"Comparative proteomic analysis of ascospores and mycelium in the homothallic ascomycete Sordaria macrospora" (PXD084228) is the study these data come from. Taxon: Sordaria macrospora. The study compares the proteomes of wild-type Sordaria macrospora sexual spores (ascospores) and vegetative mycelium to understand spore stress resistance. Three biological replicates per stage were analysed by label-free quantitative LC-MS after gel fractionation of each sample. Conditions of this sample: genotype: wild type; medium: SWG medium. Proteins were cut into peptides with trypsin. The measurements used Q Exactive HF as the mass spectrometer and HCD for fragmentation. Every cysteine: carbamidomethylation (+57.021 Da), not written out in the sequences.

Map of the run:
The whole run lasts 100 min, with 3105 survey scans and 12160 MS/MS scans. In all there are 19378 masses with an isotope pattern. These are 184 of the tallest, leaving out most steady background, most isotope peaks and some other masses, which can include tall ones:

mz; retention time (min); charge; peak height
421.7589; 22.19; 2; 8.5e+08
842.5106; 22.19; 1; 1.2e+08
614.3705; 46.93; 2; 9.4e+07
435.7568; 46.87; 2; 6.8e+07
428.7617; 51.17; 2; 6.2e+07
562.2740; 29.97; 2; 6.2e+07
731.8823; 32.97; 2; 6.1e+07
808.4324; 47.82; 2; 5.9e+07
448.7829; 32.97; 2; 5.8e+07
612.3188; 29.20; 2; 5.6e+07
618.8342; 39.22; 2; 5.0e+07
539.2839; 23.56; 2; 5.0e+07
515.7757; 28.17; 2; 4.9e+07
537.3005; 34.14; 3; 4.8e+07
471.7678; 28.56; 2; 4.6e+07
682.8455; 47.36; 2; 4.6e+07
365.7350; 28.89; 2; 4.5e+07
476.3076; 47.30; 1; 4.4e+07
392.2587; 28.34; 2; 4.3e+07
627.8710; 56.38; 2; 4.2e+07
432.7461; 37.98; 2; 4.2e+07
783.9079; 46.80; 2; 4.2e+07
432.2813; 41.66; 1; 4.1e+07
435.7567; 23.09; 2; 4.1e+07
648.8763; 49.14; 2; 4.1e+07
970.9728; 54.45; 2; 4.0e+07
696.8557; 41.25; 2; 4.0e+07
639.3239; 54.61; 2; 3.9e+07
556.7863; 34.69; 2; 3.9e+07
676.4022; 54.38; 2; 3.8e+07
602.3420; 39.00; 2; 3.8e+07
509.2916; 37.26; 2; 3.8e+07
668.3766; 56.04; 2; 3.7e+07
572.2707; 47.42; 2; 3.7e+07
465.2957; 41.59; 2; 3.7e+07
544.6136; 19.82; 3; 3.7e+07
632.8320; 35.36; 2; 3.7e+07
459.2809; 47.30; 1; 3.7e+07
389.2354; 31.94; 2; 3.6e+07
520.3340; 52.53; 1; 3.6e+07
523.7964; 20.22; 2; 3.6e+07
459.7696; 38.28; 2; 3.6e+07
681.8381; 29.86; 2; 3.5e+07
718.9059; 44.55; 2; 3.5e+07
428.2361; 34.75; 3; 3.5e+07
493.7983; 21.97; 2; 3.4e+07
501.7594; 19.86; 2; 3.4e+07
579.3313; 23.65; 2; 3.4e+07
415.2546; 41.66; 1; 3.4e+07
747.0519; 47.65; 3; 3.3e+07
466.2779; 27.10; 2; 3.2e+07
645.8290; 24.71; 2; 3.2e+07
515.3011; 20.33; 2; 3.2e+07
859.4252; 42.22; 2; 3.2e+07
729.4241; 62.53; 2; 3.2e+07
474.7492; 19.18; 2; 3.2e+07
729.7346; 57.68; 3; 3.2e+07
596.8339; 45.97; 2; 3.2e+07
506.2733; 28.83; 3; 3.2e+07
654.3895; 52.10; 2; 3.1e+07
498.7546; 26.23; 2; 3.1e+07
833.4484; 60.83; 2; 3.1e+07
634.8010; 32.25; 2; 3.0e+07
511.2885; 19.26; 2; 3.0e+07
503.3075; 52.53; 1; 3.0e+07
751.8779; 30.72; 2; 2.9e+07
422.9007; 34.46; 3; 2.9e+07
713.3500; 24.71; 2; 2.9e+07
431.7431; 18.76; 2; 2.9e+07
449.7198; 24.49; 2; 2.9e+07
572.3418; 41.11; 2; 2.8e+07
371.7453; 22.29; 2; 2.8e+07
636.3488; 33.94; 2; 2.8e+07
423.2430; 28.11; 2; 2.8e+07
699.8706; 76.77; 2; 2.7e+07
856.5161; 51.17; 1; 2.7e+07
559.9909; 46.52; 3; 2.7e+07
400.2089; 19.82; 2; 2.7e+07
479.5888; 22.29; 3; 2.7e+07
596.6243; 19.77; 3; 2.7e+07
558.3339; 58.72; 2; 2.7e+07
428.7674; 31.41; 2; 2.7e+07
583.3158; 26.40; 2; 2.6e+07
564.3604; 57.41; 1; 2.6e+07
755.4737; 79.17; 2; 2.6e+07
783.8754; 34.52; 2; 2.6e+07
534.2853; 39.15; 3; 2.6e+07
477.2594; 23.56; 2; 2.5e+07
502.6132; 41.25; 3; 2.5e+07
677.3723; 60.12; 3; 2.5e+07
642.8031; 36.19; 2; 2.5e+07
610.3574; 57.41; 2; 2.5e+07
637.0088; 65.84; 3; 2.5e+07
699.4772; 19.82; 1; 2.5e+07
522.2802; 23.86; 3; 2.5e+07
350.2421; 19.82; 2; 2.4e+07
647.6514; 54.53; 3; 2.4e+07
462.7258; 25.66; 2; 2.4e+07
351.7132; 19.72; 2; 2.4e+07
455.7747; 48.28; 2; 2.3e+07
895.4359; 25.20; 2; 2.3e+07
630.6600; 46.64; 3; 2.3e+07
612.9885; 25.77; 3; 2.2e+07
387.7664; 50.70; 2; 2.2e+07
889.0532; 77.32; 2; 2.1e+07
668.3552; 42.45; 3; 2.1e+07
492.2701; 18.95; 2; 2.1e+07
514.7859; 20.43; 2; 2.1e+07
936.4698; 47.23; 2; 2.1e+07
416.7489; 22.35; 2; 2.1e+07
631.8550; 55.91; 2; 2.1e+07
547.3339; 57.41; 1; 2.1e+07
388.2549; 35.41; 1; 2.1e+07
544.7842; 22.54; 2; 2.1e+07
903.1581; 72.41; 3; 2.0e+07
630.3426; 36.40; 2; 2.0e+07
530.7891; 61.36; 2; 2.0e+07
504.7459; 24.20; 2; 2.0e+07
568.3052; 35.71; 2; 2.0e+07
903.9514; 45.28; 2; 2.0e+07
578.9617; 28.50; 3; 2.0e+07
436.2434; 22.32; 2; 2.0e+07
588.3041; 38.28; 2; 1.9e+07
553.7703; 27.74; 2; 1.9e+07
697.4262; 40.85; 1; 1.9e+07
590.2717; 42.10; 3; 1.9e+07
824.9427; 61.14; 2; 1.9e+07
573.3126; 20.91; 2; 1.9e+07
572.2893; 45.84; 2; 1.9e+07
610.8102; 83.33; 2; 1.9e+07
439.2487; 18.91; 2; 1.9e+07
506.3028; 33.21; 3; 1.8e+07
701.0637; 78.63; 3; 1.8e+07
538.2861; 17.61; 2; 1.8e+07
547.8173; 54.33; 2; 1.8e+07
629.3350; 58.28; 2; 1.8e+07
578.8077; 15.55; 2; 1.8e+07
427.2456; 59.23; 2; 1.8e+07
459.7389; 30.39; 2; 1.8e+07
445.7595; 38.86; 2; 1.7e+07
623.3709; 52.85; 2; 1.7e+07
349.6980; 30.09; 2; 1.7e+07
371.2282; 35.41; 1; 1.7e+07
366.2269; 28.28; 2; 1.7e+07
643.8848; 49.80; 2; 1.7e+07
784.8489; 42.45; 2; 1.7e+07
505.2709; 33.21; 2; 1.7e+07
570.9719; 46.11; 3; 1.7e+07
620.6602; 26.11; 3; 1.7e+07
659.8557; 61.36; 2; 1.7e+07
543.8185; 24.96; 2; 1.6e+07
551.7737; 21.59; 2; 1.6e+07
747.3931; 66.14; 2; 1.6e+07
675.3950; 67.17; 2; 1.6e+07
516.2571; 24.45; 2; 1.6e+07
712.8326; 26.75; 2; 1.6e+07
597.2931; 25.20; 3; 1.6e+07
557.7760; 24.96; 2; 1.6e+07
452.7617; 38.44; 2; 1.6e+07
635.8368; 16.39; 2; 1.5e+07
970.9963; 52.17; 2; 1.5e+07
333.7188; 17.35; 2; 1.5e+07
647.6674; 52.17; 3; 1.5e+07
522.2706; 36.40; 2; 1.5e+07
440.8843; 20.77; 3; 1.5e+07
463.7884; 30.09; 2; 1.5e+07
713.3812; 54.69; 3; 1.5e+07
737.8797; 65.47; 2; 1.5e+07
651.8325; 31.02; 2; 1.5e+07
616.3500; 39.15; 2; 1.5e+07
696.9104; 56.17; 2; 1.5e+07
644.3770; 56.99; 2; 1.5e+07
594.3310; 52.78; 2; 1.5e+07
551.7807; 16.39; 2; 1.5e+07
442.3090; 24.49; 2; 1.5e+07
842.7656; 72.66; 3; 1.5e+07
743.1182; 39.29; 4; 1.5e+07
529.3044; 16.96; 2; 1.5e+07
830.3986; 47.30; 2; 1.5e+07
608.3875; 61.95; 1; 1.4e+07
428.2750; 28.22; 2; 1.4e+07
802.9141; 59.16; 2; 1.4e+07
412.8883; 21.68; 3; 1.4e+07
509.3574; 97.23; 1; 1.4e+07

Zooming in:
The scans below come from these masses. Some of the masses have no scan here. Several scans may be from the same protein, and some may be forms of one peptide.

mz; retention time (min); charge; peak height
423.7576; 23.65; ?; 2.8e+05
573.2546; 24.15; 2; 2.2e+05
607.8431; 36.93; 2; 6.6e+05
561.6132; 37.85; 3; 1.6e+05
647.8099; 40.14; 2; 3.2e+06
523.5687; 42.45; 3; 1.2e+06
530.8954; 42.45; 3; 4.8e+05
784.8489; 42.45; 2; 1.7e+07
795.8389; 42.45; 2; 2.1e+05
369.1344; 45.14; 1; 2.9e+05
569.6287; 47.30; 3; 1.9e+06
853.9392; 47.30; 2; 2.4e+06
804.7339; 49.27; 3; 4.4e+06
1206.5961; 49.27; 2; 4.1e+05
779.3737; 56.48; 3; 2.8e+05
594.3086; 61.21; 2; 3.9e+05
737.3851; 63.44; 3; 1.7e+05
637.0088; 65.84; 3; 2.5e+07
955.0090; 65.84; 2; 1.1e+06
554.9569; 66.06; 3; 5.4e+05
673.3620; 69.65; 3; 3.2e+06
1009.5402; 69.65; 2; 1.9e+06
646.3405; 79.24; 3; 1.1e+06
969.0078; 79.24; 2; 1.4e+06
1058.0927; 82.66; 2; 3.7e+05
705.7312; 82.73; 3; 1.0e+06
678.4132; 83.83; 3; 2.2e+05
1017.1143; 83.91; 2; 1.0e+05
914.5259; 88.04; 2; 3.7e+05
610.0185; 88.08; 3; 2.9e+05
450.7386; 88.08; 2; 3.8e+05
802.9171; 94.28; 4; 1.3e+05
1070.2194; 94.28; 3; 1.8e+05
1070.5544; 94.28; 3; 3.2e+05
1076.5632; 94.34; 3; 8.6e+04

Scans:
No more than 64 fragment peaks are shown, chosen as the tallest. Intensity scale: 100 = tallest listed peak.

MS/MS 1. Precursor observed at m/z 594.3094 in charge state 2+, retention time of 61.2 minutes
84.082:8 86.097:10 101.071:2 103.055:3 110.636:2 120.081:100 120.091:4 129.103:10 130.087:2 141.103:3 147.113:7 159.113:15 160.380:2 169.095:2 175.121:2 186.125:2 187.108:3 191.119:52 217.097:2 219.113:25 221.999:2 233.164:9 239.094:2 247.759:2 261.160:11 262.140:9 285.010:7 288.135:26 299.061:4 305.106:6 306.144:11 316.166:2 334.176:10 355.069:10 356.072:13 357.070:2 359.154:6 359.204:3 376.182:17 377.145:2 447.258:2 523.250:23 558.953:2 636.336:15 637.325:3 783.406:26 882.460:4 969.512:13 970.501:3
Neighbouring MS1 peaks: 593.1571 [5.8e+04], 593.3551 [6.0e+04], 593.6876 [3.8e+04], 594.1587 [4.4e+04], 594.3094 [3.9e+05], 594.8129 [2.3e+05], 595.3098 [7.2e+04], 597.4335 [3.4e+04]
Identified fragments: y1 at 147.113; y2 at 262.140; y3 at 376.182; y4 at 523.250; y5 at 636.336; y6 at 783.406; y8 at 969.512; b2 at 219.113; b3 at 306.144; y1-H2O at 129.103; y1-NH3 at 130.087; y3-NH3 at 359.154; b3-H2O at 288.135; a2 at 191.119; SV-CO internal at 159.113; SV-H2O internal at 169.095; SV internal at 187.108; FL-CO internal at 233.164; FL internal at 261.160; FSV-H2O internal at 316.166; FSV internal at 334.176; FND internal at 377.145; SVFL internal at 447.258; immonium K-NH3 at 84.082; immonium L/I at 86.097; immonium F at 120.081
Potential peptides:
* AFSVFLFNDK, 99%

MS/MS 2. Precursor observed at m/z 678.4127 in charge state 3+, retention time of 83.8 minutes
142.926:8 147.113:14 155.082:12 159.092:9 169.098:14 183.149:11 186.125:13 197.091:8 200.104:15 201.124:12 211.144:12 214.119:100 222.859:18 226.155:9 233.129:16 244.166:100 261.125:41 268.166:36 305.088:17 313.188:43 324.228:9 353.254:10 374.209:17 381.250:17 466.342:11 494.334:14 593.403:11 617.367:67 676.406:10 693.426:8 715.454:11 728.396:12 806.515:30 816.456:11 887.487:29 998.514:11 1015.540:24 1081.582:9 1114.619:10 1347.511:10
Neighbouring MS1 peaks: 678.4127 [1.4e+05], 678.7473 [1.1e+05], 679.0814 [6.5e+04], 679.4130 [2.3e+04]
Identified fragments: y1 at 147.113; y2 at 244.166; y5 at 617.367; y7 at 816.456; y10 at 1114.619; b2 at 214.119; b3 at 313.188; b7 at 693.426; b8 at 806.515; y2-H2O at 226.155; y6-NH3 at 728.396; b2-NH3 at 197.091; b7-NH3 at 676.406; a2 at 186.125; GP internal at 155.082; PL-CO internal at 183.149; QA internal at 200.104; PL internal at 211.144; PY-CO internal at 233.129; PY internal at 261.125; LGP internal at 268.166; PLL internal at 324.228; PYL internal at 374.209; LGPL internal at 381.250
Potential peptides:
* VNVLGPLLLVQAAQPYLPK, 99%

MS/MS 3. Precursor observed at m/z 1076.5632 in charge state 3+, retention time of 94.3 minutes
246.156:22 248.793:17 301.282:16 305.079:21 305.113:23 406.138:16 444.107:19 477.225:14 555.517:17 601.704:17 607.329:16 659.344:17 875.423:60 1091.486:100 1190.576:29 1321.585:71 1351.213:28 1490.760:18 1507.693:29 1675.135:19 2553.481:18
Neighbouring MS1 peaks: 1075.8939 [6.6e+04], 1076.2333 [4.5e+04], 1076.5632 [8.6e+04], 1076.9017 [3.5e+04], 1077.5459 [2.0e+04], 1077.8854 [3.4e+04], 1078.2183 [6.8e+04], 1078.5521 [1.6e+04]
Identified fragments: y2 at 246.156; y6 at 659.344; y8 at 875.423; y10 at 1091.486; y11 at 1190.576
Potential peptides:
* VITSGGVAAGLDATLYLVSVM[Oxidation]VSEESANEVAR picked at isotope +3, 60%

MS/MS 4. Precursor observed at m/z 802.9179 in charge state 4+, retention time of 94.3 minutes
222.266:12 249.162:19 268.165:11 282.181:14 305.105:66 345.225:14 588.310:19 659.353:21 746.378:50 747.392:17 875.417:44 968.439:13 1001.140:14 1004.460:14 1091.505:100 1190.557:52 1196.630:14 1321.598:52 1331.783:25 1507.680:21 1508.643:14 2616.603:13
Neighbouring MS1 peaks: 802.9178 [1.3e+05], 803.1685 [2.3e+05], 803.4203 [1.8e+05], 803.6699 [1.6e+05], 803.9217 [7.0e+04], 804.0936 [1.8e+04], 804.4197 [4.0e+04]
Identified fragments: y3 at 345.225; y5 at 588.310; y6 at 659.353; y7 at 746.378; y8 at 875.417; y9 at 1004.460; y10 at 1091.505; y11 at 1190.557; y12 at 1321.598; y14 at 1507.680
Potential peptides:
* VITSGGVAAGLDATLYLVSVMVSEESANEVAR, 90%

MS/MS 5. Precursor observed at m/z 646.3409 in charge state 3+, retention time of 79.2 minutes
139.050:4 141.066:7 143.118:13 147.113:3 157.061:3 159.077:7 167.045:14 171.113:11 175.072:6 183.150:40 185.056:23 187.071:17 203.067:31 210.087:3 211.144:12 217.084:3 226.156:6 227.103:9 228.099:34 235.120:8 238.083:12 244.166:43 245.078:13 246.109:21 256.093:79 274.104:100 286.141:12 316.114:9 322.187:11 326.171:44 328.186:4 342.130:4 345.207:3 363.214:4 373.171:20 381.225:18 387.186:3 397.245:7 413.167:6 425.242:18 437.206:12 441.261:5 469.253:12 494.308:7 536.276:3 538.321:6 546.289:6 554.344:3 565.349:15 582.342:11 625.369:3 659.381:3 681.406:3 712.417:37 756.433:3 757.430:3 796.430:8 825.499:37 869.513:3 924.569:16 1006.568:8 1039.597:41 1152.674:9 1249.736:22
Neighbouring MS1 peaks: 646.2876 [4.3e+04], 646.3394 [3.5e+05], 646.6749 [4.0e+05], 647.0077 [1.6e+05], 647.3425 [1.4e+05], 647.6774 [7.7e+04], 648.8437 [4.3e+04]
Identified fragments: y1 at 147.113; y2 at 244.166; y3 at 381.225; y4 at 494.308; y5 at 565.349; y6 at 712.417; y7 at 825.499; y8 at 924.569; y9 at 1039.597; y10 at 1152.674; y11 at 1249.736; y11 2+ at 625.369; b2 at 203.067; b3 at 274.104; b4 at 373.171; y2-H2O at 226.156; y3-H2O at 363.214; b2-H2O at 185.056; b3-H2O at 256.093; a2 at 175.072; a3 at 246.109; SA-H2O internal at 141.066; AV-CO internal at 143.118; SA internal at 159.077; AV internal at 171.113; PI-CO internal at 183.150; AD internal at 187.071; PI internal at 211.144; DE-CO internal at 217.084; EP internal at 227.103; HP internal at 235.120; DE internal at 245.078; VAD internal at 286.141; ADE internal at 316.114; ALH internal at 322.187; PID internal at 326.171; IDV internal at 328.186; DEP internal at 342.130; ADEP internal at 413.167; PIDV internal at 425.242; PIDVL internal at 538.321
Potential peptides:
* [Formyl]-SSAVADEPIDVLFALHPK, 80%

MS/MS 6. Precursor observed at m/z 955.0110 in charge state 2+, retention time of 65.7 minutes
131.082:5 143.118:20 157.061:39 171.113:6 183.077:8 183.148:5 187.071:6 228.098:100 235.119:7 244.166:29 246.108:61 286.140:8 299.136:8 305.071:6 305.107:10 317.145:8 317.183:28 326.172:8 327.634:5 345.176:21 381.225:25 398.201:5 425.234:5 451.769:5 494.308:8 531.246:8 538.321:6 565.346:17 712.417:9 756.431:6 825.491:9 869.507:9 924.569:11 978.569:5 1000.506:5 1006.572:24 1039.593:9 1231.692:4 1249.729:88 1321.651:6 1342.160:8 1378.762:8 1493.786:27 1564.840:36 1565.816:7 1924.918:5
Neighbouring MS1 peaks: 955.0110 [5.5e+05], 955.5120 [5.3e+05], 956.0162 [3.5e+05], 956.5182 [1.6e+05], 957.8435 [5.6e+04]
Identified fragments: y2 at 244.166; y3 at 381.225; y4 at 494.308; y5 at 565.346; y6 at 712.417; y7 at 825.491; y8 at 924.569; y9 at 1039.593; y11 at 1249.729; y12 at 1378.762; y13 at 1493.786; y14 at 1564.840; b3 at 246.108; b4 at 345.176; b6 at 531.246; b2-H2O at 157.061; b3-H2O at 228.098; b5-H2O at 398.201; a4 at 317.183; AV-CO internal at 143.118; AV internal at 171.113; AD internal at 187.071; HP internal at 235.119; VAD internal at 286.140; PID internal at 326.172; PIDVL internal at 538.321
Potential peptides:
* SSAVADEPIDVLFALHPK, 99%

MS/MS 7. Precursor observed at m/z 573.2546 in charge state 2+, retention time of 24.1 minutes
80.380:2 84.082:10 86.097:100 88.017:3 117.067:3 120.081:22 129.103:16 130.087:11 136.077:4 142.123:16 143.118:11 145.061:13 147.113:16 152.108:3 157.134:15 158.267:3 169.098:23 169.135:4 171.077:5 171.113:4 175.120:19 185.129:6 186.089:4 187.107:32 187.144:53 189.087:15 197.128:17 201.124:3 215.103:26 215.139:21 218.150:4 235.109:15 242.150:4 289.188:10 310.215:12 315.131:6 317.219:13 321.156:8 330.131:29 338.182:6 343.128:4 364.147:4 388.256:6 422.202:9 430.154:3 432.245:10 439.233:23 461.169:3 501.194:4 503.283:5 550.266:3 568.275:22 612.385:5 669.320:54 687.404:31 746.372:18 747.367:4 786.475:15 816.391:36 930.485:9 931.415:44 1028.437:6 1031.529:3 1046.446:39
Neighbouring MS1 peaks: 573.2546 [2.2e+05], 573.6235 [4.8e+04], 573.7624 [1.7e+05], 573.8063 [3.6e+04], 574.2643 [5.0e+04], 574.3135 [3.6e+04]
Identified fragments: y1 at 175.120; y2 at 338.182; y3 at 439.233; y4 at 568.275; y5 at 669.320; y6 at 816.391; y7 at 931.415; y8 at 1046.446; b2 at 215.103; b3 at 330.131; y2-NH3 at 321.156; y3-NH3 at 422.202; y4-H2O at 550.266; y8-H2O at 1028.437; a2 at 187.107; immonium F at 120.081; immonium Y at 136.077
Potential peptides:
* VDDFTETYR, 90%

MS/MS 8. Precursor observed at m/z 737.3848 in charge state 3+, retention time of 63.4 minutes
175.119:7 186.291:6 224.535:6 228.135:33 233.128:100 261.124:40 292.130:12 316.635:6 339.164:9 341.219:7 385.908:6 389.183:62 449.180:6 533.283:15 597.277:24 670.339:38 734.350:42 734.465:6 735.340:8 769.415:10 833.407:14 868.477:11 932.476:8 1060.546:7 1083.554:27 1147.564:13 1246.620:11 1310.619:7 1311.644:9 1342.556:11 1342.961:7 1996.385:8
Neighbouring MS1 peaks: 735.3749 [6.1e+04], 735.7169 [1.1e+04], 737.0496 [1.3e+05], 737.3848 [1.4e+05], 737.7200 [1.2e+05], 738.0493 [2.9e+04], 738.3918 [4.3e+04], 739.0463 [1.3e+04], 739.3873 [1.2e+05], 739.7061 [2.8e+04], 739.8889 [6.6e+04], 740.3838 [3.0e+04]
Identified fragments: y1 at 175.119; y5 at 597.277; y6 at 734.350; y7 at 833.407; y8 at 932.476; y9 at 1060.546; y10 at 1147.564; y11 at 1310.619; y5-CH4SO at 533.283; y6-CH4SO at 670.339; y8-CH4SO at 868.477; INL internal at 341.219; PYQ internal at 389.183
Potential peptides:
* GLPYQINLYSQVVHGFAM[Oxidation]R picked at isotope +1, 90%

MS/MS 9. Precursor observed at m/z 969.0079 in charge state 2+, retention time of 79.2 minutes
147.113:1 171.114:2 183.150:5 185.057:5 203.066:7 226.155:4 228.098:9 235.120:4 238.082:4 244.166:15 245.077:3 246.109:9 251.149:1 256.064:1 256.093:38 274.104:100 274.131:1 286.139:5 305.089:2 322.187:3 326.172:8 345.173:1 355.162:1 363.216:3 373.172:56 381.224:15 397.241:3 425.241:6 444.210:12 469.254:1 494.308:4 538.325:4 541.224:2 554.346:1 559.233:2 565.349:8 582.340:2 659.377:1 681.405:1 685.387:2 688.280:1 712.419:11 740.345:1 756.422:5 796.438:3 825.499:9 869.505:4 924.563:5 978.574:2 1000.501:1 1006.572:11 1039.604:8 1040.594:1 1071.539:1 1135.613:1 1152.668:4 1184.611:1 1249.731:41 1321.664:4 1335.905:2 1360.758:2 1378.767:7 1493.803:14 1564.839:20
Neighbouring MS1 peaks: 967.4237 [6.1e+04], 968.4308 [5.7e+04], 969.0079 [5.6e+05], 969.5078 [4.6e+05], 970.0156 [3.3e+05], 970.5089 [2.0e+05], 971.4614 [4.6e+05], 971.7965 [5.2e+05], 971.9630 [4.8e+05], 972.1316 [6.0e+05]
Relative to scan 6, this peptide measures about 27.99 Da heavier. The peaks in common include scan 6's y6, y7, y8, y9, y11, y12, y13 and y14. Moved by the same mass: that scan's b3 to 274.104, b4 to 373.172, b6 to 559.233.
Identified fragments: y1 at 147.113; y2 at 244.166; y3 at 381.224; y4 at 494.308; y5 at 565.349; y6 at 712.419; y7 at 825.499; y8 at 924.563; y9 at 1039.604; y10 at 1152.668; y11 at 1249.731; y12 at 1378.767; y13 at 1493.803; y14 at 1564.839; b2 at 203.066; b3 at 274.104; b4 at 373.172; b5 at 444.210; b6 at 559.233; b7 at 688.280; y2-H2O at 226.155; y3-H2O at 363.216; y12-H2O at 1360.758; b2-H2O at 185.057; b3-H2O at 256.093; b4-H2O at 355.162; b6-H2O at 541.224; a3 at 246.109; AV internal at 171.114; HP internal at 235.120; DE internal at 245.077; LH internal at 251.149; VAD internal at 286.139; ALH internal at 322.187; PID internal at 326.172; PIDV internal at 425.241; FALH internal at 469.254; PIDVL internal at 538.325
Potential peptides:
* [Formyl]-SSAVADEPIDVLFALHPK, 80%

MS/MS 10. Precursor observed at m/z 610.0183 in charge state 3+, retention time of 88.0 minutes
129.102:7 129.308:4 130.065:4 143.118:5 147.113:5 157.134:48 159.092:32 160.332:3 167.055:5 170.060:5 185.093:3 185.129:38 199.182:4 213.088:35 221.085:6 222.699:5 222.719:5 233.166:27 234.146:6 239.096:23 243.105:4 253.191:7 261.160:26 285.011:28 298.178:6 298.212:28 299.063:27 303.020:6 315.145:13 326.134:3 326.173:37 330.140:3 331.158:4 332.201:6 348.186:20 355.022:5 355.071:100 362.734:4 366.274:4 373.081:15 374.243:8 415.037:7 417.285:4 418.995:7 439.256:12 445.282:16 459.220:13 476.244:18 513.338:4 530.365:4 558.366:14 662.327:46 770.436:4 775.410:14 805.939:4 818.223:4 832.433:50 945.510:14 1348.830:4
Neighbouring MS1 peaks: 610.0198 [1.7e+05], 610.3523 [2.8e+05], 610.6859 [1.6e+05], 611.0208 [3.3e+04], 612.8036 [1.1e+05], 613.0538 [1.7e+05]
Identified fragments: y1 at 147.113; y2 at 234.146; y3 at 348.186; y4 at 476.244; y5 at 662.327; y6 at 775.410; y7 at 832.433; y8 at 945.510; b2 at 185.129; b3 at 298.212; b4 at 445.282; b5 at 558.366; b7 at 770.436; y1-H2O at 129.102; y3-NH3 at 331.158; y4-NH3 at 459.220; a2 at 157.134; a4 at 417.285; PD-CO internal at 185.093; PD internal at 213.088; LF-CO internal at 233.166; LF internal at 261.160; WQ internal at 315.145; LPD internal at 326.173; QNS internal at 330.140; LLF internal at 374.243; LPDI internal at 439.256; immonium W at 159.092
Potential peptides:
* ALLFLPDIIGIWQNSK, 99%

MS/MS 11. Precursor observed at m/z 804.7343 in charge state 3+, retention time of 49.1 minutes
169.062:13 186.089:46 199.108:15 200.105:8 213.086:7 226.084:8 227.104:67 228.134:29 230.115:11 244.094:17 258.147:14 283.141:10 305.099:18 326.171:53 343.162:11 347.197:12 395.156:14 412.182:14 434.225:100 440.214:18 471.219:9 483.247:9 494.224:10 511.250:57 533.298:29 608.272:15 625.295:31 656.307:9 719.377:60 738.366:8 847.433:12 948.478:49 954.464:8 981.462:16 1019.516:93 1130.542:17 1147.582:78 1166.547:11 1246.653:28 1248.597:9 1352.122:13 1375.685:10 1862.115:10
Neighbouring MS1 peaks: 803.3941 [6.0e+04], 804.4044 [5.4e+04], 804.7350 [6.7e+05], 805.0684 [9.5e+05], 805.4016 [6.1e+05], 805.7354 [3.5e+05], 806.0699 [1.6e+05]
Identified fragments: y3 at 347.197; y4 at 434.225; y5 at 533.298; y6 at 719.377; y7 at 847.433; y8 at 948.478; y9 at 1019.516; y10 at 1147.582; y11 at 1246.653; y12 at 1375.685; b2 at 186.089; b3 at 283.141; b4 at 412.182; b5 at 511.250; b6 at 625.295; b11 at 1166.547; y2-H2O at 258.147; y10-NH3 at 1130.542; b2-NH3 at 169.062; b4-NH3 at 395.156; b5-NH3 at 494.224; b6-NH3 at 608.272; b12-NH3 at 1248.597; PE-CO internal at 199.108; QA internal at 200.105; NE-H2O internal at 226.084; PE internal at 227.104; NL internal at 228.134; TQ internal at 230.115; NE internal at 244.094; PEV internal at 326.171; EVN internal at 343.162; NPEV internal at 440.214; NLNE internal at 471.219
Potential peptides:
* ANPEVNANLNEVQATQWVSAEK, 99%

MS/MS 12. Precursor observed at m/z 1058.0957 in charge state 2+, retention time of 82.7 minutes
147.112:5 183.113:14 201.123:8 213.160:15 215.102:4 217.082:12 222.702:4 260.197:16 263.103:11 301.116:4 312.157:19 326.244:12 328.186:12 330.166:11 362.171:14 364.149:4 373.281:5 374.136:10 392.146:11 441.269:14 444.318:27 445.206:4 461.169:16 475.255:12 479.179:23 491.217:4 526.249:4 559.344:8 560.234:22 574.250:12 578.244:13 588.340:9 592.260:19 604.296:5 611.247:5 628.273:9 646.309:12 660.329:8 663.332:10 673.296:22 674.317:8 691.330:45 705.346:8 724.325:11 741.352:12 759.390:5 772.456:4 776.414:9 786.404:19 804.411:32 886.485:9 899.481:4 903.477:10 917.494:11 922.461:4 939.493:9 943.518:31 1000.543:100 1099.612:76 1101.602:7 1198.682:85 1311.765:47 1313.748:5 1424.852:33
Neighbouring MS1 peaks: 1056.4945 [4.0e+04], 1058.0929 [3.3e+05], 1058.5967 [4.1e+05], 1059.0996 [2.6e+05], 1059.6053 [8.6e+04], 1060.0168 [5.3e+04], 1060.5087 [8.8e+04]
Identified fragments: y1 at 147.112; y2 at 260.197; y3 at 373.281; y4 at 444.318; y5 at 559.344; y7 at 772.456; y9 at 943.518; y10 at 1000.543; y11 at 1099.612; y12 at 1198.682; y13 at 1311.765; y14 at 1424.852; b2 at 201.123; b3 at 330.166; b5 at 592.260; b6 at 691.330; b7 at 804.411; b8 at 917.494; b2-H2O at 183.113; b3-H2O at 312.157; b5-H2O at 574.250; b7-H2O at 786.404; b8-H2O at 899.481; a6 at 663.332; a7 at 776.414; VL internal at 213.160; DV internal at 215.102; SE internal at 217.082; FD internal at 263.103; NDA internal at 301.116; VLI internal at 326.244; DVL internal at 328.186; FDV internal at 362.171; SEF internal at 364.149; EFD-H2O internal at 374.136; EFD internal at 392.146; DVLI internal at 441.269; FDVL internal at 475.255; SEFD internal at 479.179
Potential peptides:
* LSEFDVLIVVGGNVNDAILK, 99%

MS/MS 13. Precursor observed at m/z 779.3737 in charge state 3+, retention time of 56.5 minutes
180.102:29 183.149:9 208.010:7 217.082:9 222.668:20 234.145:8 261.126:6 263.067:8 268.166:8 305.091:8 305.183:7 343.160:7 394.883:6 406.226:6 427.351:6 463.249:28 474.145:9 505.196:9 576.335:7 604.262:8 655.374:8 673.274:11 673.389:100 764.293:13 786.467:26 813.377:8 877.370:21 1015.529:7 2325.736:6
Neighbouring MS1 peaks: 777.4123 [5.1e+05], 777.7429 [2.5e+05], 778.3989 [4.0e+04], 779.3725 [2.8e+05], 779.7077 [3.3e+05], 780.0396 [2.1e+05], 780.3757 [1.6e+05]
Identified fragments: y2 at 234.145; y3 at 305.183; y4 at 406.226; y5 at 463.249; y6 at 576.335; y7 at 673.389; y8 at 786.467; y10 at 1015.529; b2 at 261.126; b4 at 505.196; b5 at 604.262; b6 at 764.293; b7 at 877.370; y7-H2O at 655.374; b7-CH4SO at 813.377; TD internal at 217.082; M[Oxidation]D internal at 263.067; PIG internal at 268.166; NDL internal at 343.160; DEND internal at 474.145
Potential peptides:
* LM[Oxidation]DEVCIVTDENDLPIGTASK, 99%

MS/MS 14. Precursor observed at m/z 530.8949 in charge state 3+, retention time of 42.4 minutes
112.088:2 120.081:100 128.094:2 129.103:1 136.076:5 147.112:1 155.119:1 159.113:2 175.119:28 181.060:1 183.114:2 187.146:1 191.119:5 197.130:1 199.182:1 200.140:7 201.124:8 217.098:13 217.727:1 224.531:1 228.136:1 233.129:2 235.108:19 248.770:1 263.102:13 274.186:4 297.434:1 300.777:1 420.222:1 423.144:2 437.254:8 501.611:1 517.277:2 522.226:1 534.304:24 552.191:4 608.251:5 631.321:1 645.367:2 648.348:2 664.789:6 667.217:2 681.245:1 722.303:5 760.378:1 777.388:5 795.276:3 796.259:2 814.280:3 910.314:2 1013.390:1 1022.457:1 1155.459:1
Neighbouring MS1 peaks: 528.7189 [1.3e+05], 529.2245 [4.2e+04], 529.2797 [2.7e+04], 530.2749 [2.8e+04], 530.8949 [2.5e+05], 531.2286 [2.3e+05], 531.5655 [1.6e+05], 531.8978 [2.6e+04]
Identified fragments: y1 at 175.119; y2 at 274.186; y3 at 437.254; y4 at 534.304; y5 at 648.348; y6 at 777.388; y8 2+ at 522.226; y10 2+ at 608.251; y11 2+ at 664.789; y12 2+ at 722.303; b2 at 263.102; b7 at 814.280; y3-NH3 at 420.222; y4-NH3 at 517.277; y5-NH3 at 631.321; b6-H2O at 681.245; a2 at 235.108; immonium R-NH3 at 112.088; immonium F at 120.081; immonium Y at 136.076
Potential peptides:
* FDIGDEDENPYVR + a sodium ion in place of a proton (+21.982 Da) (site open), 90%

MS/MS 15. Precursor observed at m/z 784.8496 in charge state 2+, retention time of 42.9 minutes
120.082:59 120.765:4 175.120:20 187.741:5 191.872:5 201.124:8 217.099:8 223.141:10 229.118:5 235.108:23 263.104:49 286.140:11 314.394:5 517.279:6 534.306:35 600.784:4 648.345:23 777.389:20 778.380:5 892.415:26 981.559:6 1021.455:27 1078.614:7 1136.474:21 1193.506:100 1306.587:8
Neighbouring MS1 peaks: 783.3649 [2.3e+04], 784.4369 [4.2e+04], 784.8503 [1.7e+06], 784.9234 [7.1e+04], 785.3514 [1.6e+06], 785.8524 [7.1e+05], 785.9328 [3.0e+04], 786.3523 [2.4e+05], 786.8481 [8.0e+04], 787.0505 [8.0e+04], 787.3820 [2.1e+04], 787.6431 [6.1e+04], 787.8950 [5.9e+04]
Compared with scan 14, the neutral mass is about 21.98 Da lighter. Recurring here: scan 14's b2, y1, y4, y5 and y6.
Identified fragments: y1 at 175.120; y4 at 534.306; y5 at 648.345; y6 at 777.389; y7 at 892.415; y8 at 1021.455; y9 at 1136.474; y10 at 1193.506; y11 at 1306.587; b2 at 263.104; y4-NH3 at 517.279; a2 at 235.108; DI-CO internal at 201.124; DI internal at 229.118; DIG internal at 286.140; immonium F at 120.082
Potential peptides:
* FDIGDEDENPYVR, 99%

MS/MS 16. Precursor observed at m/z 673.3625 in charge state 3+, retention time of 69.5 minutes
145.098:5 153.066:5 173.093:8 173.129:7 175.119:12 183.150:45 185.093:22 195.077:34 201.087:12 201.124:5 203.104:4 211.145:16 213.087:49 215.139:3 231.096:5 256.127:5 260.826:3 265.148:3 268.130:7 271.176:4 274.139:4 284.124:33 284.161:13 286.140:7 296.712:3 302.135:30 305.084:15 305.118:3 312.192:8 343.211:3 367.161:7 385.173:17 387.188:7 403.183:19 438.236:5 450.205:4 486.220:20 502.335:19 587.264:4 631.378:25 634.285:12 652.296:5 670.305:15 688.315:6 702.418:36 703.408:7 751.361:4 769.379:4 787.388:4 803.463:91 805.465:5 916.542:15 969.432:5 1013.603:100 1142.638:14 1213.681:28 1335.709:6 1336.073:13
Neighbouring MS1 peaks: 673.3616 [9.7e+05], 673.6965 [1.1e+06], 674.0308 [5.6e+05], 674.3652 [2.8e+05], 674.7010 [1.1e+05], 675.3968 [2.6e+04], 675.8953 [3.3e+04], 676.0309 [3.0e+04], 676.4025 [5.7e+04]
Identified fragments: y1 at 175.119; y4 at 502.335; y5 at 631.378; y6 at 702.418; y7 at 803.463; y8 at 916.542; y9 at 1013.603; y10 at 1142.638; y11 at 1213.681; b2 at 231.096; b3 at 302.135; b4 at 403.183; y2-NH3 at 271.176; b2-H2O at 213.087; b3-H2O at 284.124; b4-H2O at 385.173; b5-H2O at 486.220; b6-H2O at 587.264; b7-H2O at 688.315; b8-H2O at 787.388; a2 at 203.104; a3 at 274.139; TA-CO internal at 145.098; TA internal at 173.093; TV-CO internal at 173.129; PI-CO internal at 183.150; AE internal at 201.087; TV internal at 201.124; PI internal at 211.145; IT internal at 215.139; PIT internal at 312.192
Potential peptides:
* [Acetyl]-STATTTTVAEPITAETILR, 99%

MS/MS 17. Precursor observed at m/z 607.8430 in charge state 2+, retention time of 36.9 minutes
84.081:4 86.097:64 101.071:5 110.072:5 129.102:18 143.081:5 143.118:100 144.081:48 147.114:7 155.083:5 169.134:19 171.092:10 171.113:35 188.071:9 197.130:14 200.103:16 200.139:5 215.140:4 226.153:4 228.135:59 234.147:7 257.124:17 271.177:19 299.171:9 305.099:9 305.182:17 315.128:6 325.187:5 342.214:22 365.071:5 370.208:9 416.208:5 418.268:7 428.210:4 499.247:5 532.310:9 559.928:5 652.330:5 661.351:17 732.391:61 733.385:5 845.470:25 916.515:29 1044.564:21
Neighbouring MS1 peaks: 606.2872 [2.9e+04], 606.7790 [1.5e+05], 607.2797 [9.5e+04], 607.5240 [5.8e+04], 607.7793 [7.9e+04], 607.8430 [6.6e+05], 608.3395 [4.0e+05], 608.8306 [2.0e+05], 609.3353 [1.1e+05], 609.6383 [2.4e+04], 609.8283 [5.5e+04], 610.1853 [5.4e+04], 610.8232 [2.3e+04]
Identified fragments: y1 at 147.114; y2 at 234.147; y3 at 305.182; y4 at 418.268; y5 at 532.310; y6 at 661.351; y7 at 732.391; y8 at 845.470; y9 at 916.515; y11 at 1044.564; b2 at 171.113; b3 at 228.135; b4 at 299.171; b5 at 370.208; y1-H2O at 129.102; a2 at 143.118; a3 at 200.139; a4 at 271.177; a5 at 342.214; AA internal at 143.081; GAA internal at 200.103; immonium K-NH3 at 84.081; immonium L/I at 86.097
Potential peptides:
* GIGAAIAENLASK, 99%

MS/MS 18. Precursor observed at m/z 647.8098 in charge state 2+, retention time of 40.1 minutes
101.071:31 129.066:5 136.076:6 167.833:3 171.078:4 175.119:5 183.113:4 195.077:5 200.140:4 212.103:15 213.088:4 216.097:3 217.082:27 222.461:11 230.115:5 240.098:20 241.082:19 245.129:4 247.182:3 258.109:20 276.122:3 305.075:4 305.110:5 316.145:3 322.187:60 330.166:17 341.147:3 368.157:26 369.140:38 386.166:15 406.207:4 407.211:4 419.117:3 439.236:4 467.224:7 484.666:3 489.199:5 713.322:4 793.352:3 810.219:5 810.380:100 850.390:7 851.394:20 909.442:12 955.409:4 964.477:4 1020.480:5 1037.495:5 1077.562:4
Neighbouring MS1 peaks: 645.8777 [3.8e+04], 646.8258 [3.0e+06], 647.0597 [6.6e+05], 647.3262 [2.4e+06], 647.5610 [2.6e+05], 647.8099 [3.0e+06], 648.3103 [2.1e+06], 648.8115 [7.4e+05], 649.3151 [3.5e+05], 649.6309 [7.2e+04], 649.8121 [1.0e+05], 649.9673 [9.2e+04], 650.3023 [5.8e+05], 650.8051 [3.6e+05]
Identified fragments: y1 at 175.119; y2 at 322.187; y5 at 713.322; y6 at 810.380; y7 at 909.442; y8 at 1037.495; b2 at 258.109; b3 at 386.166; y6-NH3 at 793.352; y8-NH3 at 1020.480; b2-H2O at 240.098; b2-NH3 at 241.082; b3-H2O at 368.157; b3-NH3 at 369.140; b4-H2O at 467.224; b8-H2O at 955.409; a1 at 101.071; a2 at 230.115; PF internal at 245.129; PFED internal at 489.199
Potential peptides:
* QEQVPFEDFR, 99%

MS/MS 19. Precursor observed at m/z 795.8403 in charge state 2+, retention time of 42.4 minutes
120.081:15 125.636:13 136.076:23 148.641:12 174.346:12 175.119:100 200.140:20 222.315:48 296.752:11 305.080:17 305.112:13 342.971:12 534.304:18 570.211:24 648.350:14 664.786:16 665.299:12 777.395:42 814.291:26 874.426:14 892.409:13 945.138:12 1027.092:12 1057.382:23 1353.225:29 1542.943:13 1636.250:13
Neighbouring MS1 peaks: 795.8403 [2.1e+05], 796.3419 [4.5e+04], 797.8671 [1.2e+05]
Same neutral mass as scan 14, at another charge and at about the same time. A modification may sit on another residue here, which would move the fragments between the two sites. Shared peaks include scan 14's b7, y1, y4, y5 and y6.
Identified fragments: y1 at 175.119; y4 at 534.304; y5 at 648.350; y6 at 777.395; y7 at 892.409; b5 at 570.211; b7 at 814.291; b9 at 1057.382; immonium F at 120.081; immonium Y at 136.076
Potential peptides:
* FDIGDEDENPYVR and a sodium ion in place of a proton (+21.982 Da), position not fixed by the fragments, 90%

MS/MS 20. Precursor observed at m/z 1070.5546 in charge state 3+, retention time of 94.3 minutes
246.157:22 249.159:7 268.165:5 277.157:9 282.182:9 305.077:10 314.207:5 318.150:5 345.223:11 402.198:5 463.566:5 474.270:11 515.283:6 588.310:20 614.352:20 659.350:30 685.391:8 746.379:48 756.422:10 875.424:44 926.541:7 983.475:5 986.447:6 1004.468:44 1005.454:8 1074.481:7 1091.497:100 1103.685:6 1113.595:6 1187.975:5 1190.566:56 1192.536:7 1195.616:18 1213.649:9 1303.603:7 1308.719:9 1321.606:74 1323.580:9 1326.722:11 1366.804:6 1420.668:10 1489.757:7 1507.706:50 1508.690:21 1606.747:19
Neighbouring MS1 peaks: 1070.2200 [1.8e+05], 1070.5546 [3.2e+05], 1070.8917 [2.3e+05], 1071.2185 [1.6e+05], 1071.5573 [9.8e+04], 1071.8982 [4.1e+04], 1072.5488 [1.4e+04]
Identified fragments: y2 at 246.157; y3 at 345.223; y4 at 474.270; y5 at 588.310; y6 at 659.350; y7 at 746.379; y8 at 875.424; y9 at 1004.468; y10 at 1091.497; y11 at 1190.566; y12 at 1321.606; y13 at 1420.668; y14 at 1507.706; y15 at 1606.747; b3 at 314.207; b6 at 515.283; b7 at 614.352; b8 at 685.391; b9 at 756.422; b11 at 926.541; b14 at 1213.649; b15 at 1326.722; y9-H2O at 986.447; y10-NH3 at 1074.481; y12-H2O at 1303.603; y30-H2O 2+ at 1489.757; b14-H2O at 1195.616; b15-H2O at 1308.719; LY-CO internal at 249.159; LY internal at 277.157; SVM internal at 318.150
Potential peptides:
* VITSGGVAAGLDATLYLVSVMVSEESANEVAR picked at isotope +1, 99%

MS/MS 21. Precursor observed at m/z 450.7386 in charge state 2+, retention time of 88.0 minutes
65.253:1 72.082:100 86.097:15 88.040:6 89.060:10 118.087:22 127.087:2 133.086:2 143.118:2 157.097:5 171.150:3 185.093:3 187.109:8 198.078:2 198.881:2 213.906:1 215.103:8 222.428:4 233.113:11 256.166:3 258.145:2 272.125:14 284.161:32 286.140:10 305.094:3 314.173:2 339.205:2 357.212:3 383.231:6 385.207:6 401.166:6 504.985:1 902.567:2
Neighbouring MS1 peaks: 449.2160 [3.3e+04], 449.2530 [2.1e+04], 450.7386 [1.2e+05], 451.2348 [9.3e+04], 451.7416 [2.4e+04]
Identified fragments: y1 at 118.087; y2 at 233.113; b2 at 185.093; b3 at 284.161; b4 at 383.231; y2-H2O at 215.103; y4-H2O at 385.207; a2 at 157.097; a3 at 256.166; VDG internal at 272.125; DGL internal at 286.140; VVD internal at 314.173; DGLD internal at 401.166; immonium V at 72.082; immonium L/I at 86.097; immonium D at 88.040
Potential peptides:
* [Formyl]-GVVVDGLDV, 85%

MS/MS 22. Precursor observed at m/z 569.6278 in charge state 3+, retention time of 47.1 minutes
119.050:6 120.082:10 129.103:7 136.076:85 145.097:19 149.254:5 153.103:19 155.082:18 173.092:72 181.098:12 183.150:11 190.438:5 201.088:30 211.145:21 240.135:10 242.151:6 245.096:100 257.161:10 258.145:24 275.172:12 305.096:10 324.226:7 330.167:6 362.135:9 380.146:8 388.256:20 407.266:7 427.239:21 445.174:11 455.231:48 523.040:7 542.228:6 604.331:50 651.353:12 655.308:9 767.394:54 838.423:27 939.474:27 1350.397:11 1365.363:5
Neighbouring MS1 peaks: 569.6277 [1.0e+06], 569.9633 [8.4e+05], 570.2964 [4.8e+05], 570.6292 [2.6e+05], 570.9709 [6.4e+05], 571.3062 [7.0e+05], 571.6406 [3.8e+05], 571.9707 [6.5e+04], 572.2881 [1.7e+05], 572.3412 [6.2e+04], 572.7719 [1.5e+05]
Identified fragments: y2 at 275.172; y3 at 388.256; y5 at 604.331; y6 at 767.394; y7 at 838.423; y8 at 939.474; b2 at 201.088; b4 at 445.174; b5 at 542.228; b6 at 655.308; y1-H2O at 129.103; y2-H2O at 257.161; y2-NH3 at 258.145; a2 at 173.092; PL-CO internal at 183.150; PL internal at 211.145; IQ internal at 242.151; PM[Oxidation] internal at 245.096; PLI internal at 324.226; SEI internal at 330.167; YSE-H2O internal at 362.135; YSE internal at 380.146; PM[Oxidation]PL internal at 455.231; immonium Y at 136.076
Potential peptides:
* AEPM[Oxidation]PLITAYSEIQK, 99%

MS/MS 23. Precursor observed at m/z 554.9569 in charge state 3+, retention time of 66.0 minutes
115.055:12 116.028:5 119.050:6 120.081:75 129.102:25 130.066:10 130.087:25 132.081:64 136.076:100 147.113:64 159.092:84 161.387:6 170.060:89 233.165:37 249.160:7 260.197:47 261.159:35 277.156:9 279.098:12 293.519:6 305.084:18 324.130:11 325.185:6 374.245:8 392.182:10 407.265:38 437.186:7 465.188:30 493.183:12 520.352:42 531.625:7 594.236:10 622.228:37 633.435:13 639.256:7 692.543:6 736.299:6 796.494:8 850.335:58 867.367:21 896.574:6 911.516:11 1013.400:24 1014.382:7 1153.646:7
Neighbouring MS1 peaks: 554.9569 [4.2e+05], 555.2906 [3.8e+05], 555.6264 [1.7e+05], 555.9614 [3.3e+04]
Identified fragments: y1 at 147.113; y2 at 260.197; y3 at 407.265; y4 at 520.352; y5 at 633.435; y6 at 796.494; y7 at 911.516; y9 at 1153.646; b5 at 639.256; b7 at 867.367; y1-H2O at 129.102; y1-NH3 at 130.087; LF-CO internal at 233.165; YI-CO internal at 249.160; LF internal at 261.159; YI internal at 277.156; DY internal at 279.098; GEH internal at 324.130; ILF internal at 374.245; IDY internal at 392.182; immonium F at 120.081; immonium Y at 136.076; immonium W at 159.092
Potential peptides:
* WGEHEIDYILFIK, 99%

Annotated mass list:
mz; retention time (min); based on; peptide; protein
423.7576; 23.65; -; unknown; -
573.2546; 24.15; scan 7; VDDFTETYR; Ketoreductase domain-containing protein (A0A8S8ZXI2)
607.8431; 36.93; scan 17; GIGAAIAENLASK; Ketoreductase domain-containing protein (A0A8S8ZXI2)
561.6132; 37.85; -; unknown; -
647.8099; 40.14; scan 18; QEQVPFEDFR; isopentenyl-diphosphate Delta-isomerase (A0A8S9A3L4)
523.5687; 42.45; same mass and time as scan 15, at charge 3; FDIGDEDENPYVR; DJ-1/PfpI domain-containing protein (A0A8S8ZPG9)
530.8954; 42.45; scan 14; FDIGDEDENPYVR plus a sodium ion in place of a proton (+21.982 Da), site not determined; DJ-1/PfpI domain-containing protein (A0A8S8ZPG9)
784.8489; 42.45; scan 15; FDIGDEDENPYVR; DJ-1/PfpI domain-containing protein (A0A8S8ZPG9)
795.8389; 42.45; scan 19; FDIGDEDENPYVR + a sodium ion in place of a proton (+21.982 Da) (site open); DJ-1/PfpI domain-containing protein (A0A8S8ZPG9)
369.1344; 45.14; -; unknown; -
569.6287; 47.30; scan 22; AEPM[Oxidation]PLITAYSEIQK; DJ-1/PfpI domain-containing protein (A0A8S8ZPG9)
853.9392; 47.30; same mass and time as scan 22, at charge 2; AEPM[Oxidation]PLITAYSEIQK; DJ-1/PfpI domain-containing protein (A0A8S8ZPG9)
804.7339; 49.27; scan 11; ANPEVNANLNEVQATQWVSAEK; isopentenyl-diphosphate Delta-isomerase (A0A8S9A3L4)
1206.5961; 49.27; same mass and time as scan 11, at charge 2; ANPEVNANLNEVQATQWVSAEK; isopentenyl-diphosphate Delta-isomerase (A0A8S9A3L4)
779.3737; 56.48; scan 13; LM[Oxidation]DEVCIVTDENDLPIGTASK; isopentenyl-diphosphate Delta-isomerase (A0A8S9A3L4)
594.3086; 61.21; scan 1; AFSVFLFNDK; isopentenyl-diphosphate Delta-isomerase (A0A8S9A3L4)
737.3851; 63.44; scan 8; GLPYQINLYSQVVHGFAM[Oxidation]R picked at isotope +1; Dienelactone hydrolase domain-containing protein (A0A8S8ZB47)
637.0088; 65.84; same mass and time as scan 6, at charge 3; SSAVADEPIDVLFALHPK; DJ-1/PfpI domain-containing protein (A0A8S8ZPG9)
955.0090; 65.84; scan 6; SSAVADEPIDVLFALHPK; DJ-1/PfpI domain-containing protein (A0A8S8ZPG9)
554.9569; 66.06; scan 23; WGEHEIDYILFIK; isopentenyl-diphosphate Delta-isomerase (A0A8S9A3L4)
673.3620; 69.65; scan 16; [Acetyl]-STATTTTVAEPITAETILR; isopentenyl-diphosphate Delta-isomerase (A0A8S9A3L4)
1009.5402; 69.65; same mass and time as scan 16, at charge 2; [Acetyl]-STATTTTVAEPITAETILR; isopentenyl-diphosphate Delta-isomerase (A0A8S9A3L4)
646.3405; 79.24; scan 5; [Formyl]-SSAVADEPIDVLFALHPK (uncertain); DJ-1/PfpI domain-containing protein (A0A8S8ZPG9), if the peptide is right
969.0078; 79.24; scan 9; [Formyl]-SSAVADEPIDVLFALHPK (uncertain); DJ-1/PfpI domain-containing protein (A0A8S8ZPG9), if the peptide is right
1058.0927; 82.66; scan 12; LSEFDVLIVVGGNVNDAILK; DJ-1/PfpI domain-containing protein (A0A8S8ZPG9)
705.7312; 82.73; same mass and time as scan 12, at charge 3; LSEFDVLIVVGGNVNDAILK; DJ-1/PfpI domain-containing protein (A0A8S8ZPG9)
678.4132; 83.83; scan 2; VNVLGPLLLVQAAQPYLPK; Ketoreductase domain-containing protein (A0A8S8ZXI2)
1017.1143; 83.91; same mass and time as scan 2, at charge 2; VNVLGPLLLVQAAQPYLPK; Ketoreductase domain-containing protein (A0A8S8ZXI2)
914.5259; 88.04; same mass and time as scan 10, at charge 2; ALLFLPDIIGIWQNSK; Dienelactone hydrolase domain-containing protein (A0A8S8ZB47)
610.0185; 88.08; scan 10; ALLFLPDIIGIWQNSK; Dienelactone hydrolase domain-containing protein (A0A8S8ZB47)
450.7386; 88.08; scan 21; [Formyl]-GVVVDGLDV; DJ-1/PfpI domain-containing protein (A0A8S8ZPG9)
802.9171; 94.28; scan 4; VITSGGVAAGLDATLYLVSVMVSEESANEVAR; DJ-1/PfpI domain-containing protein (A0A8S8ZPG9)
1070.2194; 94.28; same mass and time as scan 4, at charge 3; VITSGGVAAGLDATLYLVSVMVSEESANEVAR; DJ-1/PfpI domain-containing protein (A0A8S8ZPG9)
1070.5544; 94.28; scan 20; VITSGGVAAGLDATLYLVSVMVSEESANEVAR picked at isotope +1; DJ-1/PfpI domain-containing protein (A0A8S8ZPG9)
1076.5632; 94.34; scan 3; VITSGGVAAGLDATLYLVSVM[Oxidation]VSEESANEVAR picked at isotope +3 (uncertain); DJ-1/PfpI domain-containing protein (A0A8S8ZPG9), if the peptide is right

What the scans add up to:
- Scans 1, 11, 13, 16, 18 and 23: 6 peptides of isopentenyl-diphosphate Delta-isomerase (SMACR_04800, A0A8S9A3L4). These scans cover residues 2-20, 42-62, 79-88, 149-158 and 173-207 of its 256 residues.
- Scans 2, 7 and 17: 3 peptides of Ketoreductase domain-containing protein (SMACR_05535, A0A8S8ZXI2). These scans cover residues 19-31 and 116-143 of its 283 residues.
- Scans 4, 6, 12, 14, 15, 19, 20, 21 and 22: 6 peptides of DJ-1/PfpI domain-containing protein (SMACR_00892, A0A8S8ZPG9). These scans cover residues 5-22, 82-101, 104-118, 189-201, 242-273 and 282-290 of its 290 residues. Scans 3, 5 and 9 may belong here too.
- Scans 8 and 10: 2 peptides of Dienelactone hydrolase domain-containing protein (SMACR_09624, A0A8S8ZB47). These scans cover residues 47-62 and 210-228 of its 242 residues.